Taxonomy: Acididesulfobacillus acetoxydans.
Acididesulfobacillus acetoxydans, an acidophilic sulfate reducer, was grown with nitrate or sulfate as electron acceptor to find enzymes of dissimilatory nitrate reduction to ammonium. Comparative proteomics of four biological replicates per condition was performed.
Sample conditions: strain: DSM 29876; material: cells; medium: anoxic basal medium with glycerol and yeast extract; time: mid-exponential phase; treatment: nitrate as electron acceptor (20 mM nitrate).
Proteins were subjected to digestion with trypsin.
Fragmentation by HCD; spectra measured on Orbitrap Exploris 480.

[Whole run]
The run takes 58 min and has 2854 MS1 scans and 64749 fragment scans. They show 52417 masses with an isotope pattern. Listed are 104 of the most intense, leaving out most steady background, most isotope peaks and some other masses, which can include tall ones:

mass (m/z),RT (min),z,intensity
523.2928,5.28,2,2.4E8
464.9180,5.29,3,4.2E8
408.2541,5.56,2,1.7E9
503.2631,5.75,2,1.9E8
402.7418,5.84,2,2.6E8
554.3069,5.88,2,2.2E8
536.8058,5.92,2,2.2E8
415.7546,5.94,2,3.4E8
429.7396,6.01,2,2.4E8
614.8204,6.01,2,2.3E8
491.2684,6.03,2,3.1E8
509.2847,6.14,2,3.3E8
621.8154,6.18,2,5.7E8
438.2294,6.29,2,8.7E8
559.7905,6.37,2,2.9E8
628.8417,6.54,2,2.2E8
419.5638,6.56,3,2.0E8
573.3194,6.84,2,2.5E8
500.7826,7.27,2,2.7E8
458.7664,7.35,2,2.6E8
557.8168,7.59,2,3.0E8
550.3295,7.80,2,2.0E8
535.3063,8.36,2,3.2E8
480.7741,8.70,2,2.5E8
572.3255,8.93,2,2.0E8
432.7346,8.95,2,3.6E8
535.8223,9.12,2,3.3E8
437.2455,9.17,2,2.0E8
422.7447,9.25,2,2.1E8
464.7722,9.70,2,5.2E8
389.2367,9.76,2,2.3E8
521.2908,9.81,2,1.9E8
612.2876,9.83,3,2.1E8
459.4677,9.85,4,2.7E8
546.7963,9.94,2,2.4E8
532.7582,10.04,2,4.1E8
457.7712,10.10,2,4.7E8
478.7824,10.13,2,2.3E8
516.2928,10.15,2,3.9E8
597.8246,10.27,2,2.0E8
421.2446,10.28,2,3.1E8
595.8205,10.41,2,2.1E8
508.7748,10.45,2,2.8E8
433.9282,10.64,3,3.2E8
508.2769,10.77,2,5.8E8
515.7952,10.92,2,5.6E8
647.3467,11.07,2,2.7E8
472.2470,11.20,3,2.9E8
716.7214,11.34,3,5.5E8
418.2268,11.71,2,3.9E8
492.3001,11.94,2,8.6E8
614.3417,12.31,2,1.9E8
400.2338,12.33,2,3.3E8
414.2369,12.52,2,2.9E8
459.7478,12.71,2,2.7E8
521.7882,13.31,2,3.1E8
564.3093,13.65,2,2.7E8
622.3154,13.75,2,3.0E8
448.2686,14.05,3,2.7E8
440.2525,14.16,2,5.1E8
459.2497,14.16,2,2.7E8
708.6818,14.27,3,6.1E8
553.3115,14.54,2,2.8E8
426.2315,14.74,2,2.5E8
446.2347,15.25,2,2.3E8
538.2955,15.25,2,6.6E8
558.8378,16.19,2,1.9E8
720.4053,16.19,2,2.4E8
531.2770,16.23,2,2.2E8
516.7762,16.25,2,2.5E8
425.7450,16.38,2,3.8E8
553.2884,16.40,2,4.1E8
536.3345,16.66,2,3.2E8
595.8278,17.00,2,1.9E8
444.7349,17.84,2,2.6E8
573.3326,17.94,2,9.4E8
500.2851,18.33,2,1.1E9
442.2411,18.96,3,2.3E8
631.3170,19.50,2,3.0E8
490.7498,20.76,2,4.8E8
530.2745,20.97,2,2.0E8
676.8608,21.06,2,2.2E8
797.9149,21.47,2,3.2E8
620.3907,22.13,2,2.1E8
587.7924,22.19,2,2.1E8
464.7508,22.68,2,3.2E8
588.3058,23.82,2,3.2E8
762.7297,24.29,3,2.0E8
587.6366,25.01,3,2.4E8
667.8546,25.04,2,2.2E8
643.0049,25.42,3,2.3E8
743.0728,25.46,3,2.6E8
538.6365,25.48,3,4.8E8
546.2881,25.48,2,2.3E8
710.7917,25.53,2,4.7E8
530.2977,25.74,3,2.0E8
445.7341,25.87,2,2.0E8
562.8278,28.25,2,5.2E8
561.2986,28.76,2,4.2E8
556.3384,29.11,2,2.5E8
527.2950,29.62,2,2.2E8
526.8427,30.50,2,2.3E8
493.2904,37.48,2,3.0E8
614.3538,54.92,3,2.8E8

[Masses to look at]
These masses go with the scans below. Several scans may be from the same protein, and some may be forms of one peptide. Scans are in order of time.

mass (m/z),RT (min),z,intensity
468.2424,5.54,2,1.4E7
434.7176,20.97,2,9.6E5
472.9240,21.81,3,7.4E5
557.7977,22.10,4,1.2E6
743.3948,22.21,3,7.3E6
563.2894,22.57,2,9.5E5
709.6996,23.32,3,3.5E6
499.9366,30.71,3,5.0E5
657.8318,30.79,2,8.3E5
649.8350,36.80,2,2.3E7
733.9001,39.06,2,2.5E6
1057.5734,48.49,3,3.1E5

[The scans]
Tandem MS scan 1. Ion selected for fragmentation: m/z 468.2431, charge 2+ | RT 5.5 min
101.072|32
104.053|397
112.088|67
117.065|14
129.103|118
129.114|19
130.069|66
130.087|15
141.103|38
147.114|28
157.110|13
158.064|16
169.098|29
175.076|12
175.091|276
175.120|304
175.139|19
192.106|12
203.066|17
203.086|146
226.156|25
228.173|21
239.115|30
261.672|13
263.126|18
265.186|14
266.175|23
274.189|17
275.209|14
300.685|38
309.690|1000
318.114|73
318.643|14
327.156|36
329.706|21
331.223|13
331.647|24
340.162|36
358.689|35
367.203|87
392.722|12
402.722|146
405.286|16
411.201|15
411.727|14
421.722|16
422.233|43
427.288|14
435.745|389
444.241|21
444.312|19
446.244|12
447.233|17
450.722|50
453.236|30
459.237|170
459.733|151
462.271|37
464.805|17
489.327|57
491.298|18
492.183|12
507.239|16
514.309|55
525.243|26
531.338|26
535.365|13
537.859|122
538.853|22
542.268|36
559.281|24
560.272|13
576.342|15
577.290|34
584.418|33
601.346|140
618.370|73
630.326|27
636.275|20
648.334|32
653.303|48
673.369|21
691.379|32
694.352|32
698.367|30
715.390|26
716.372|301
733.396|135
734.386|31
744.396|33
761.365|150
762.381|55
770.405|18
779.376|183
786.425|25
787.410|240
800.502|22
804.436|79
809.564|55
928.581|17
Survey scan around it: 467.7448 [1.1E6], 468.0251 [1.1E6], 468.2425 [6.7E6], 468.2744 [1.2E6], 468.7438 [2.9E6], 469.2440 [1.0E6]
Assignments:
y1	175.120
y2	331.223
y3	444.312
y4	531.338
y4++	266.175
y5	618.370
y5++	309.690
y6	733.396
y6++	367.203
y7	804.436
y7++	402.722
b2	203.086
b3	318.114
b5	492.183
b7	761.365
y1-H2O	157.110
y4-NH3	514.309
y5-NH3	601.346
y5-H2O++	300.685
y6-H2O	715.390
y6-NH3	716.372
y6-NH3++	358.689
y7-H2O	786.425
y7-NH3	787.410
a2	175.091
precursor-H2O++	459.237
precursor-NH3++	459.733
int DS	203.066
immonium M	104.053
immonium R-NH3	112.088
immonium R	129.114
Sequences that fit:
1. MADSSLRR [confident]
Protein: NarG-like domain protein (DEACI_2850, A0A8S0XYH1)
Probable co-eluting peptide: THTANQAAPPAPKPIVKK [z=4] - y1 147.114, b2 239.115, y2 275.209, b3 340.162, b4 411.201, b5 525.243, y5 584.418, b6 653.303, y7 809.564

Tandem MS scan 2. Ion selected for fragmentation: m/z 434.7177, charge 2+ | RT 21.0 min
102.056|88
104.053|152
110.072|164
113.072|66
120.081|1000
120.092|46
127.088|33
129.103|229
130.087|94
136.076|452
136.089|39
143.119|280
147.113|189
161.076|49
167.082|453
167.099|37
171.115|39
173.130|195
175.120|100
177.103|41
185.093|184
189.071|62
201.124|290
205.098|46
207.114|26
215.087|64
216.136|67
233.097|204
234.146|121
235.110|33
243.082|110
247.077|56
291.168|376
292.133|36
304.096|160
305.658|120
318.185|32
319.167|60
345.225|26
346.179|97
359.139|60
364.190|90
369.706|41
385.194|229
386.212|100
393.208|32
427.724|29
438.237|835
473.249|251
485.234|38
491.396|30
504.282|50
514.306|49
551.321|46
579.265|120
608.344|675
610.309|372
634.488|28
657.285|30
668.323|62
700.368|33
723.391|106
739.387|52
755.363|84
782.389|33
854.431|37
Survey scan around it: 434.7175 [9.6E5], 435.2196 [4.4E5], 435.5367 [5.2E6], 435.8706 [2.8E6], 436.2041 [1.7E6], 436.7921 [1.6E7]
Assignments:
y1	147.113
y2	234.146
y3	291.168
y4	438.237
y5	551.321
y6	608.344
y7	739.387
y1-H2O	129.103
y1-NH3	130.087
y2-H2O	216.136
b2-H2O	243.082
a1	102.056
a2	233.097
int GI-CO	143.119
int MG-CO	161.076
int GI	171.115
int MG	189.071
int FGS	292.133
int GIF	318.185
immonium M	104.053
immonium F	120.081
Sequences that fit:
1. EMGIFGSK [confident]
Protein: Macro domain protein (DEACI_0411, A0A8S0Y1V8)
Probable co-eluting peptide: FGMDMIHSPNR [z=3] - y1 175.120, b2 205.098, y4 473.249, y5 610.309, y6 723.391, y7 854.431

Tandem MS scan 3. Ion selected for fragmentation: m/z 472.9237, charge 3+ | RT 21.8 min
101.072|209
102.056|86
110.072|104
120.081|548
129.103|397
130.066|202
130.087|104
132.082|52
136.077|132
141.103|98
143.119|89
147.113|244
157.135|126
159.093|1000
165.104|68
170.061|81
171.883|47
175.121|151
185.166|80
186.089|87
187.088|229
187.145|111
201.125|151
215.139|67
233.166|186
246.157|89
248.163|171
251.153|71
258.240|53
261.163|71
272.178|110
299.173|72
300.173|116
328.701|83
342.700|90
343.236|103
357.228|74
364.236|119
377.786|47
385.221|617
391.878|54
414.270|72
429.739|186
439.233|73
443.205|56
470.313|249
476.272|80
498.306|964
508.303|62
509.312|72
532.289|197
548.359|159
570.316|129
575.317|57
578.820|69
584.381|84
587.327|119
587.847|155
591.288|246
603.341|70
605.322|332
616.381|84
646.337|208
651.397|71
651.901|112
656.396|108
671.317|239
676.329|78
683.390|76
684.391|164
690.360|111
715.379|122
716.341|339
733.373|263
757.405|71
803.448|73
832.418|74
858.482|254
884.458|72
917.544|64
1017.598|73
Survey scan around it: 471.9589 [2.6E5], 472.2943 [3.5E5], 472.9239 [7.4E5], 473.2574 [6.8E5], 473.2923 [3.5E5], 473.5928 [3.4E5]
Assignments:
y1	147.113
y2	248.163
y4	476.272
y5	605.322
y6	733.373
b3	385.221
b4	498.306
b5	684.391
b5++	342.700
y1-H2O	129.103
y1-NH3	130.087
y3-H2O	343.236
y6-NH3	716.341
a3	357.228
a4	470.313
immonium Q	101.072
immonium E	102.056
immonium W	159.093
Sequences that fit:
1. RVEIWQEDITK [confident]
Protein: Macro domain protein (DEACI_0411, A0A8S0Y1V8)

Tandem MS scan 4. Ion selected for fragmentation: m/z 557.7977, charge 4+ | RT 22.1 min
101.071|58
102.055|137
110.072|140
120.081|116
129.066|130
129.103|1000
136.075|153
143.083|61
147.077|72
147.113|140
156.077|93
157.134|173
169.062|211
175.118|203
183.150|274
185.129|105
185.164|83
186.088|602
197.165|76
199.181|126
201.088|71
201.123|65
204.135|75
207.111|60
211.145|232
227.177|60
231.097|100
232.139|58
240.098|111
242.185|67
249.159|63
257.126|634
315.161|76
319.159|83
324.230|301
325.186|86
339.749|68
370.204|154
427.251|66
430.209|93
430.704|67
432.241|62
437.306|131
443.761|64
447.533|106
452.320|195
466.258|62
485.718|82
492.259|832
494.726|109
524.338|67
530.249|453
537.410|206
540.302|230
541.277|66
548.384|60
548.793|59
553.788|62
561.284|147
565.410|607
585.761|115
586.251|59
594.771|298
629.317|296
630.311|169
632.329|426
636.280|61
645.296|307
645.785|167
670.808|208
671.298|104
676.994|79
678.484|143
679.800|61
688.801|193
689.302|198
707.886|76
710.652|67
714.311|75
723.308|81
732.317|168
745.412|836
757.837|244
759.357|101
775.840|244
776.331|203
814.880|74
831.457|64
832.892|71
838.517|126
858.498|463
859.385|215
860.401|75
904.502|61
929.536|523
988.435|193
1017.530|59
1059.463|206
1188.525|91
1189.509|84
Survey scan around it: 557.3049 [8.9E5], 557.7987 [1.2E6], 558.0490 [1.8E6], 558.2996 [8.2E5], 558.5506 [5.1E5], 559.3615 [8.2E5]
Assignments:
y1	175.118
y2	232.139
y4	492.259
y5	629.317
y5++	315.161
y7++	430.209
y8	988.435
y8++	494.726
y9++	530.249
y10	1188.525
y10++	594.771
y11++	645.296
y12++	688.801
y13++	732.317
y14++	775.840
b2	242.185
b4	452.320
b5	565.410
b6	678.484
b6++	339.749
y8-H2O++	485.718
y10-H2O++	585.761
y10-NH3++	586.251
y11-H2O++	636.280
y12-H2O++	679.800
y13-H2O++	723.308
b5-NH3	548.384
a5	537.410
int IPI	324.230
immonium E	102.055
immonium H	110.072
immonium Y	136.075
y12++ iso1	689.302
Sequences that fit:
1. KIPILLSSSTEAETEHPYGR [confident]
Protein: NAD dependent epimerase/dehydratase family (DEACI_3474, A0A8S0VYI0)
Probable co-eluting peptide: GQAIIAEIDGK [z=2] - y1 147.113, b2 186.088, y2 204.135, b3 257.126, y3 319.159, y4 432.241, y5 561.284, y7 745.412

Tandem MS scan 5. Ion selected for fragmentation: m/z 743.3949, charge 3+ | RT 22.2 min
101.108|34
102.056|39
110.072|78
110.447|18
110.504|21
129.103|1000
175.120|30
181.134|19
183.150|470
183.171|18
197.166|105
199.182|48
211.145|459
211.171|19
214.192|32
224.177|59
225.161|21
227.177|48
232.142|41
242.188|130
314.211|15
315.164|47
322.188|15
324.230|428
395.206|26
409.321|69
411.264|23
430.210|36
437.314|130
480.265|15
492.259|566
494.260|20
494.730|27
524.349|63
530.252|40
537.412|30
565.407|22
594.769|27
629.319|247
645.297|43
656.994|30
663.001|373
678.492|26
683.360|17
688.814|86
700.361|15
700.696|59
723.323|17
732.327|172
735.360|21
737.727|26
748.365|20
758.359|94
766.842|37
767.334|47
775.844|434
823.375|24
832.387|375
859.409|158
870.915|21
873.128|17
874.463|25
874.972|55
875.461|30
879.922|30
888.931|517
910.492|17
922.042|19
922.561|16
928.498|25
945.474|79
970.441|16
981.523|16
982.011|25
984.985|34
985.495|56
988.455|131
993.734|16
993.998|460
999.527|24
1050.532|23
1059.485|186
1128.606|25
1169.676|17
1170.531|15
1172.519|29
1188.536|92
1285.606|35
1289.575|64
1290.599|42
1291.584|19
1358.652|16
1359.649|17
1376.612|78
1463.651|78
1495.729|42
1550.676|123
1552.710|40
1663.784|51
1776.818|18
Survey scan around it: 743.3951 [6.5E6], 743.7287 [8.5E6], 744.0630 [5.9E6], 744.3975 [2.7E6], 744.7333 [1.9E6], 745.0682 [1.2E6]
The same neutral mass as scan 4, at another charge and at about the same time. Shared peaks include scan 4's y8++, y9++, y10, y10++, y11++, y12++, y13++ and y14++.
Assignments:
y1	175.120
y2	232.142
y3	395.206
y4	492.259
y5	629.319
y5++	315.164
y6	758.359
y7	859.409
y7++	430.210
y8	988.455
y8++	494.730
y9	1059.485
y9++	530.252
y10	1188.536
y10++	594.769
y11	1289.575
y11++	645.297
y12	1376.612
y12++	688.814
y13	1463.651
y13++	732.327
y14	1550.676
y14++	775.844
y15	1663.784
y15++	832.387
y16++	888.931
y17++	945.474
y18++	993.998
y18+++	663.001
y19++	1050.532
y19+++	700.696
b2	242.188
b5	565.407
b6	678.492
b11	1169.676
y8-H2O	970.441
y10-H2O	1170.531
y13-H2O++	723.323
y14-H2O++	766.842
y14-NH3++	767.334
y15-H2O++	823.375
y16-H2O++	879.922
y18-H2O++	984.985
y18-NH3++	985.495
b2-H2O	224.177
b2-NH3	225.161
b9-NH3	922.561
a1	101.108
a2	214.192
a5	537.412
precursor-NH3+++	737.727
int IP-CO	183.150
int IL-CO	199.182
int IP	211.145
int IL	227.177
int LLS	314.211
int IPI	324.230
int IPIL	437.314
int PILLS	524.349
immonium E	102.056
immonium H	110.072
Sequences that fit:
1. KIPILLSSSTEAETEHPYGR [confident]
Protein: NAD dependent epimerase/dehydratase family (DEACI_3474, A0A8S0VYI0)

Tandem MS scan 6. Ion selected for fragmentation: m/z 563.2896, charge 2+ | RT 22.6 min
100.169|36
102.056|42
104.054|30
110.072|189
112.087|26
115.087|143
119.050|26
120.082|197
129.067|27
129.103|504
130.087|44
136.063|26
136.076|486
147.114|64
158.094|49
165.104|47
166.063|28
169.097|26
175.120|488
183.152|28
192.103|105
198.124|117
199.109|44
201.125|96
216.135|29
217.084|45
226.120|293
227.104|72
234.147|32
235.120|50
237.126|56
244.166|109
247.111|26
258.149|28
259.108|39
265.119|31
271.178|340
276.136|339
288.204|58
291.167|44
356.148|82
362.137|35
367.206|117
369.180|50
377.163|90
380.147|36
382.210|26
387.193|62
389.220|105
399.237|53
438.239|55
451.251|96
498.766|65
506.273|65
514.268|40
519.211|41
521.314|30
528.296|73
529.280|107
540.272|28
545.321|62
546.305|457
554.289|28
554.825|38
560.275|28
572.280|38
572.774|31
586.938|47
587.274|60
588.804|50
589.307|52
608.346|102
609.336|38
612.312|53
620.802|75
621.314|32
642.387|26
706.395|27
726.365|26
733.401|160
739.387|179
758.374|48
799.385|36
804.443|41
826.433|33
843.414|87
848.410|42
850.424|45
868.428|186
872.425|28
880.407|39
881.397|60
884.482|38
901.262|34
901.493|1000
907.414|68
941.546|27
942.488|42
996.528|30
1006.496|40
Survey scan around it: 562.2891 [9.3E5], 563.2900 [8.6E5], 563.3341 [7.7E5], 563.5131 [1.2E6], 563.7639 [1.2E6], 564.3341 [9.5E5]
Against scan 2, this peptide measures about 257.14 Da heavier. Shared peaks include that scan's y1, y2, y3, y4, y6 and y7.
Assignments:
y1	147.114
y2	234.147
y3	291.167
y4	438.239
y6	608.346
y7	739.387
y8	868.428
y9	996.528
y9++	498.766
b2	258.149
b3	387.193
y1-H2O	129.103
y1-NH3	130.087
y2-H2O	216.135
y8-H2O	850.424
b3-H2O	369.180
a1	102.056
precursor-H2O++	554.289
immonium M	104.054
immonium F	120.082
Sequences that fit:
1. [Acetyl]-SKEMGIFGSK [likely]
2. SK[Acetyl]EMGIFGSK [unlikely]
Protein: Macro domain protein (DEACI_0411, A0A8S0Y1V8)

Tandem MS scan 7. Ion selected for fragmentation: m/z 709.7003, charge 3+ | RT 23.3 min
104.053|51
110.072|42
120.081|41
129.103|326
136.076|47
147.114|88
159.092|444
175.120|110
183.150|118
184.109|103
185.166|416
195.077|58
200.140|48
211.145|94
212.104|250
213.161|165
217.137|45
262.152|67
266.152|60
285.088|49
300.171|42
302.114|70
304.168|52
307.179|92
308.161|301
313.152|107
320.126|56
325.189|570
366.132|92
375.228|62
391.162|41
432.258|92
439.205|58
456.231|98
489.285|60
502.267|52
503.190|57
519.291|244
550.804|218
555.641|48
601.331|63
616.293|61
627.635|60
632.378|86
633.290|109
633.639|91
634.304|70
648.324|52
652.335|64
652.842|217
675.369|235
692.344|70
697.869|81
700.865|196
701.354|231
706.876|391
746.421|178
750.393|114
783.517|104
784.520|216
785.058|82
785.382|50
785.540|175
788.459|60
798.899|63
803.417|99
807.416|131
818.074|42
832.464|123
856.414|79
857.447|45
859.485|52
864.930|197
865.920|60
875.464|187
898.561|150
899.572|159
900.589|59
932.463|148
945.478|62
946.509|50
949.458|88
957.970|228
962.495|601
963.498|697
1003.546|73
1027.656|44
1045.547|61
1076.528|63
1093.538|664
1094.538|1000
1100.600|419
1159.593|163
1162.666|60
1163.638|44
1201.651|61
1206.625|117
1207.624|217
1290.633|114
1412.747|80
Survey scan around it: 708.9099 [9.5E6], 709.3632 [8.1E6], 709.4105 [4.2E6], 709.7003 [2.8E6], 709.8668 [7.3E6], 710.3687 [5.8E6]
Assignments:
y1	147.114
y3	375.228
y6	675.369
y7	788.459
y8	859.485
y10	1003.546
y11	1100.600
y11++	550.804
y12	1201.651
y12++	601.331
y14	1412.747
y14++	706.876
y15++	750.393
y16++	807.416
y17++	864.930
y18++	957.970
b2	213.161
y1-H2O	129.103
y14-H2O++	697.869
y16-NH3++	798.899
y17-NH3++	856.414
y18-NH3++	949.458
a2	185.166
int PNT	313.152
int WDNS	503.190
immonium W	159.092
Sequences that fit:
1. VLWDNSPNTPGSAIGKDVEK [confident]
Protein: NarG-like domain protein (DEACI_2850, A0A8S0XYH1)
Probable co-eluting peptide: NPIMSENISGLSR [z=2] - y1 175.120, b2 212.104, y2 262.152, b3 325.189, y4 432.258, b4 456.231, y5 519.291, y6 632.378, y7 746.421, y8 875.464, y9 962.495, y10 1093.538, y11 1206.625

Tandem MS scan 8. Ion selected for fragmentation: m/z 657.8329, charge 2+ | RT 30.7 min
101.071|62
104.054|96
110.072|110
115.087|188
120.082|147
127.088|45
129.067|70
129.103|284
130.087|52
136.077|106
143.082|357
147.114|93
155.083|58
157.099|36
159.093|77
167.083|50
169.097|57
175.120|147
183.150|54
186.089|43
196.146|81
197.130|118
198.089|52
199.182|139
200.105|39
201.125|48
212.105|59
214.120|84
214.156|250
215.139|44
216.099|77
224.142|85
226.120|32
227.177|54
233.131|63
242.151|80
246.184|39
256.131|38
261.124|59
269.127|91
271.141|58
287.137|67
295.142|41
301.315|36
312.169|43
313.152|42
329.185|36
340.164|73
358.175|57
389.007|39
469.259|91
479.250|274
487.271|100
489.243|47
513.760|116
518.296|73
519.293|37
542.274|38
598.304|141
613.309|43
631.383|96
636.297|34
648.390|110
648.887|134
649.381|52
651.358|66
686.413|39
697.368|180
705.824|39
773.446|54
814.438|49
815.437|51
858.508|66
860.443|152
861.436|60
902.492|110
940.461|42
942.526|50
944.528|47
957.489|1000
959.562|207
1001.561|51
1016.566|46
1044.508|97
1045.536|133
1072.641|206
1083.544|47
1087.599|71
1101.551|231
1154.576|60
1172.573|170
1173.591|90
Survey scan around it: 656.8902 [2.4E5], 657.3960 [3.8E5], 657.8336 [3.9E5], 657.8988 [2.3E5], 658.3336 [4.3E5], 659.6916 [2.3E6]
Assignments:
y1	175.120
y3	469.259
y4	598.304
y5	697.368
y7	957.489
y7++	479.250
y8	1044.508
y9	1101.551
y10	1172.573
b2	143.082
b3	214.120
b4	271.141
b5	358.175
y7-NH3	940.461
y8-H2O++	513.760
y9-H2O	1083.544
y9-H2O++	542.274
y10-H2O	1154.576
y11-H2O++	613.309
b5-H2O	340.164
a2	115.087
int AG-CO	101.071
int AG	129.067
int AGS-H2O	198.089
int AAG	200.105
int AGS	216.099
int P[Oxidation]F-CO	233.131
int P[Oxidation]F	261.124
int AAGS	287.137
immonium F	120.082
Sequences that fit:
1. AAAGSP[Oxidation]FVEFFR [possible]
Protein: NAD dependent epimerase/dehydratase family (DEACI_3474, A0A8S0VYI0), if the peptide is right

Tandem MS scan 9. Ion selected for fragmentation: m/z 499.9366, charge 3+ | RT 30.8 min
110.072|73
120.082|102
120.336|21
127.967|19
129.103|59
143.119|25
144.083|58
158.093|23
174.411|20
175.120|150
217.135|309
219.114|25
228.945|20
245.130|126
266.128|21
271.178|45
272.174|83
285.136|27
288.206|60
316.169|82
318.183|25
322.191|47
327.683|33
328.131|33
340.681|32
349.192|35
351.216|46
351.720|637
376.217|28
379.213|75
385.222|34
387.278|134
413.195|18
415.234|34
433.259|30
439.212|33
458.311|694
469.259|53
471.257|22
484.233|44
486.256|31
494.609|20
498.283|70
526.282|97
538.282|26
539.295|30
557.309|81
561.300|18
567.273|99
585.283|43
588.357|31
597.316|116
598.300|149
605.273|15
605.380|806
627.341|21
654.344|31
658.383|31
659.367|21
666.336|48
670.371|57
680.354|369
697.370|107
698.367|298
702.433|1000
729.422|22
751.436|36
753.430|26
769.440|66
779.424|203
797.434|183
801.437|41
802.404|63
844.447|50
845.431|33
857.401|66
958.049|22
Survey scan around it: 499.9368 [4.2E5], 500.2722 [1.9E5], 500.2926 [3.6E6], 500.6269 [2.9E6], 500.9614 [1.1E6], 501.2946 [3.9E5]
Assignments:
y1	175.120
y2	322.191
y3	469.259
y4	598.300
y5	697.370
y5++	349.192
y6	844.447
y7++	471.257
b3	271.178
b7	557.309
b8	654.344
b8++	327.683
b9	801.437
y1-NH3	158.093
y5-NH3	680.354
y5-NH3++	340.681
b7-H2O	539.295
immonium F	120.082
Sequences that fit:
1. AKAAAGSPFVEFFR [confident]
Protein: NAD dependent epimerase/dehydratase family (DEACI_3474, A0A8S0VYI0)
Probable co-eluting peptide: LGAHFATVPFAVLR [z=3] - y2 288.206, b4 379.213, y3 387.278, y4 458.311, b5 526.282, b6 597.316, y5 605.380, b7 698.367, y6 702.433, b8 797.434

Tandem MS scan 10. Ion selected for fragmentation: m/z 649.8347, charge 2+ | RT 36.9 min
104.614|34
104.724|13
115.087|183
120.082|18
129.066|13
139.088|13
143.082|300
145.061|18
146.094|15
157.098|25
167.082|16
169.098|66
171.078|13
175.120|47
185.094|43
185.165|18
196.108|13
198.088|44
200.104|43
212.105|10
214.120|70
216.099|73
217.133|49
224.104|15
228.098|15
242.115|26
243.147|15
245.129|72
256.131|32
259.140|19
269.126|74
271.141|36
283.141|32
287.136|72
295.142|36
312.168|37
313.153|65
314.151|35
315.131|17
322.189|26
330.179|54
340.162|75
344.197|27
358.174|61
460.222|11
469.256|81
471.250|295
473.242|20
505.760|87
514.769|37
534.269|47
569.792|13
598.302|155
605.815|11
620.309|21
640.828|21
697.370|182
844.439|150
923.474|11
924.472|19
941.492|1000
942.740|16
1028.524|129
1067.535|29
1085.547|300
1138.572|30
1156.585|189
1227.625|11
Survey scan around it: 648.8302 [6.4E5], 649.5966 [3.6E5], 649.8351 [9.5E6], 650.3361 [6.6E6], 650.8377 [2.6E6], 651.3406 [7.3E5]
Against scan 9, the neutral mass is about 199.13 Da lighter. Recurring here: that scan's y1, y2, y3, y4, y5, y6 and y7++. Shifted by that mass: that scan's b7 to 358.174 (b5 here).
Assignments:
y1	175.120
y2	322.189
y3	469.256
y4	598.302
y5	697.370
y6	844.439
y7	941.492
y7++	471.250
y8	1028.524
y8++	514.769
y9	1085.547
y10	1156.585
y11	1227.625
b2	143.082
b3	214.120
b4	271.141
b5	358.174
y7-H2O	923.474
y7-NH3	924.472
y8-H2O++	505.760
y9-H2O	1067.535
y9-H2O++	534.269
y10-H2O	1138.572
y10-H2O++	569.792
b3-H2O	196.108
b5-H2O	340.162
a2	115.087
a4	243.147
a5	330.179
precursor-H2O++	640.828
int AG	129.066
int GS	145.061
int SP-CO	157.098
int SP-H2O	167.082
int SP	185.094
int AGS-H2O	198.088
int AAG	200.104
int AGS	216.099
int PF-CO	217.133
int GSP-H2O	224.104
int GSP	242.115
int PF	245.129
int AAGS	287.136
int AGSP	313.153
int PFV	344.197
int PFVE	473.242
int PFVEF	620.309
immonium F	120.082
Sequences that fit:
1. AAAGSPFVEFFR [confident]
Protein: NAD dependent epimerase/dehydratase family (DEACI_3474, A0A8S0VYI0)

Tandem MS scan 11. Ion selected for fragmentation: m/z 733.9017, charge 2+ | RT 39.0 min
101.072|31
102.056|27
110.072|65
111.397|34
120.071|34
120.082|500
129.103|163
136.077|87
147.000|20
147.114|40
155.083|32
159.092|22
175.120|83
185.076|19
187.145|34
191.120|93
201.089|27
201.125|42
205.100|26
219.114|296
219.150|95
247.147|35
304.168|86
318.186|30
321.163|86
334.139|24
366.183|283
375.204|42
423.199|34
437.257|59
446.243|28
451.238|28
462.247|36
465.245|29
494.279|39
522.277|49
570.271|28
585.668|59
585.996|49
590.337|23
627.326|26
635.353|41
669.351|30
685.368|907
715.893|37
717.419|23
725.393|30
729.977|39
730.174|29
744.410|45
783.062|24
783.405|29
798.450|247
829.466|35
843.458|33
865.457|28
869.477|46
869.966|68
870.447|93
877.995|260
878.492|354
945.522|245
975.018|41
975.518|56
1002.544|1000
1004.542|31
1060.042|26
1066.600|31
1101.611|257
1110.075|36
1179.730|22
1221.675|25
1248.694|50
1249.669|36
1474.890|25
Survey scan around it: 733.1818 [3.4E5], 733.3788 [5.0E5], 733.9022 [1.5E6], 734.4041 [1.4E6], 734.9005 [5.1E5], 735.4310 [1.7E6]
Assignments:
y1	175.120
y2	304.168
y3	375.204
y4	446.243
y7	685.368
y8	798.450
y9	945.522
y10	1002.544
y11	1101.611
y12	1248.694
b2	219.114
b3	366.183
b4	465.245
b5	522.277
b6	669.351
a2	191.120
a4	437.257
a5	494.279
precursor-NH3++	725.393
int AE	201.089
int GF	205.100
int FV-CO	219.150
int FV	247.147
int AFV	318.186
int FVGF	451.238
immonium E	102.056
immonium F	120.082
Sequences that fit:
1. FAFVGFLPAAAAER [confident]
Protein: Ribosomal RNA small subunit methyltransferase I (rsmI, A0A8S0W6I1)

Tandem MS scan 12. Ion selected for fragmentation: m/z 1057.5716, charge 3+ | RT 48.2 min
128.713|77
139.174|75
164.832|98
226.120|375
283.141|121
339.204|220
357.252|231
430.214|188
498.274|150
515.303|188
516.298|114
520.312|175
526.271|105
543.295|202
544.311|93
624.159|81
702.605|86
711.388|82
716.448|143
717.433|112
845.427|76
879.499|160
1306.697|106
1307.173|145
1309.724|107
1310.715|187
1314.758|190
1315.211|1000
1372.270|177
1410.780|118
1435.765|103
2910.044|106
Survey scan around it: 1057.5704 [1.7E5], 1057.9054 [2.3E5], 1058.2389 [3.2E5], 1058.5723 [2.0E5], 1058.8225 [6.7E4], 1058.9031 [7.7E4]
Assignments:
y3	357.252
y4	520.312
y6	716.448
y7	879.499
y11	1309.724
y12	1410.780
b4	430.214
b5	543.295
b5-NH3	526.271
b13-NH3	1306.697
a5	515.303
int GPQ	283.141
int PQL	339.204
Sequences that fit:
1. FGPQLPVAALLSENHWTPYAVYPVYPLK [probable]
Protein: NAD dependent epimerase/dehydratase family (DEACI_3474, A0A8S0VYI0)

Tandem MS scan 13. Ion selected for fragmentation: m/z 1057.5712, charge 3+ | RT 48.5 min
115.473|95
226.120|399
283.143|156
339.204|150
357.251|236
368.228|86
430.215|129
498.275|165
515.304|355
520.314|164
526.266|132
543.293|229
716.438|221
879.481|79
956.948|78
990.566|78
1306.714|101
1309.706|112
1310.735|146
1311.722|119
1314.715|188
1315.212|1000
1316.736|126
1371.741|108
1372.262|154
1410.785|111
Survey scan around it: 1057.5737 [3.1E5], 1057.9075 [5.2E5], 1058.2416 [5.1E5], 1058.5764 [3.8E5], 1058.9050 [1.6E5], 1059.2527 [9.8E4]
Same precursor as scan 12 and at about the same time. Shared peaks include that scan's b4, b5, y3, y4, y6, y7, y11 and y12.
Assignments:
y3	357.251
y4	520.314
y6	716.438
y7	879.481
y11	1309.706
y12	1410.785
y23++	1314.715
b4	430.215
b5	543.293
b5-NH3	526.266
b13-NH3	1306.714
a5	515.304
int GPQ	283.143
int PQL	339.204
Sequences that fit:
1. FGPQLPVAALLSENHWTPYAVYPVYPLK [probable]
Protein: NAD dependent epimerase/dehydratase family (DEACI_3474, A0A8S0VYI0)

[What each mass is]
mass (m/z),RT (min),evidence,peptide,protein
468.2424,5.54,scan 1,MADSSLRR,NarG-like domain protein (A0A8S0XYH1)
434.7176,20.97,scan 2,EMGIFGSK,Macro domain protein (A0A8S0Y1V8)
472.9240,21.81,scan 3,RVEIWQEDITK,Macro domain protein (A0A8S0Y1V8)
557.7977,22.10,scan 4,KIPILLSSSTEAETEHPYGR,NAD dependent epimerase/dehydratase family (A0A8S0VYI0)
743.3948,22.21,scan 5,KIPILLSSSTEAETEHPYGR,NAD dependent epimerase/dehydratase family (A0A8S0VYI0)
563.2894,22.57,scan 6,[Acetyl]-SKEMGIFGSK (site uncertain),Macro domain protein (A0A8S0Y1V8)
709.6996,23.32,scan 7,VLWDNSPNTPGSAIGKDVEK,NarG-like domain protein (A0A8S0XYH1)
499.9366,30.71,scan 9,AKAAAGSPFVEFFR,NAD dependent epimerase/dehydratase family (A0A8S0VYI0)
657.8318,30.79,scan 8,AAAGSP[Oxidation]FVEFFR (uncertain),"NAD dependent epimerase/dehydratase family (A0A8S0VYI0), if the peptide is right"
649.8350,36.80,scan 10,AAAGSPFVEFFR,NAD dependent epimerase/dehydratase family (A0A8S0VYI0)
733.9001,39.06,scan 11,FAFVGFLPAAAAER,rsmI
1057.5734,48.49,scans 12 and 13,FGPQLPVAALLSENHWTPYAVYPVYPLK,NAD dependent epimerase/dehydratase family (A0A8S0VYI0)

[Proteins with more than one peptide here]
- Scans 1 and 7: 2 peptides of NarG-like domain protein (DEACI_2850, A0A8S0XYH1). These scans cover residues 163-170 and 254-273 of its 299 residues.
- Scans 2, 3 and 6: 3 peptides of Macro domain protein (DEACI_0411, A0A8S0Y1V8). These scans cover residues 2-22 of its 183 residues.
- Scans 4, 5, 9, 10, 12 and 13: 4 peptides of NAD dependent epimerase/dehydratase family (DEACI_3474, A0A8S0VYI0). These scans cover residues 83-102, 185-212 and 262-275 of its 377 residues. Scan 8 may belong here too.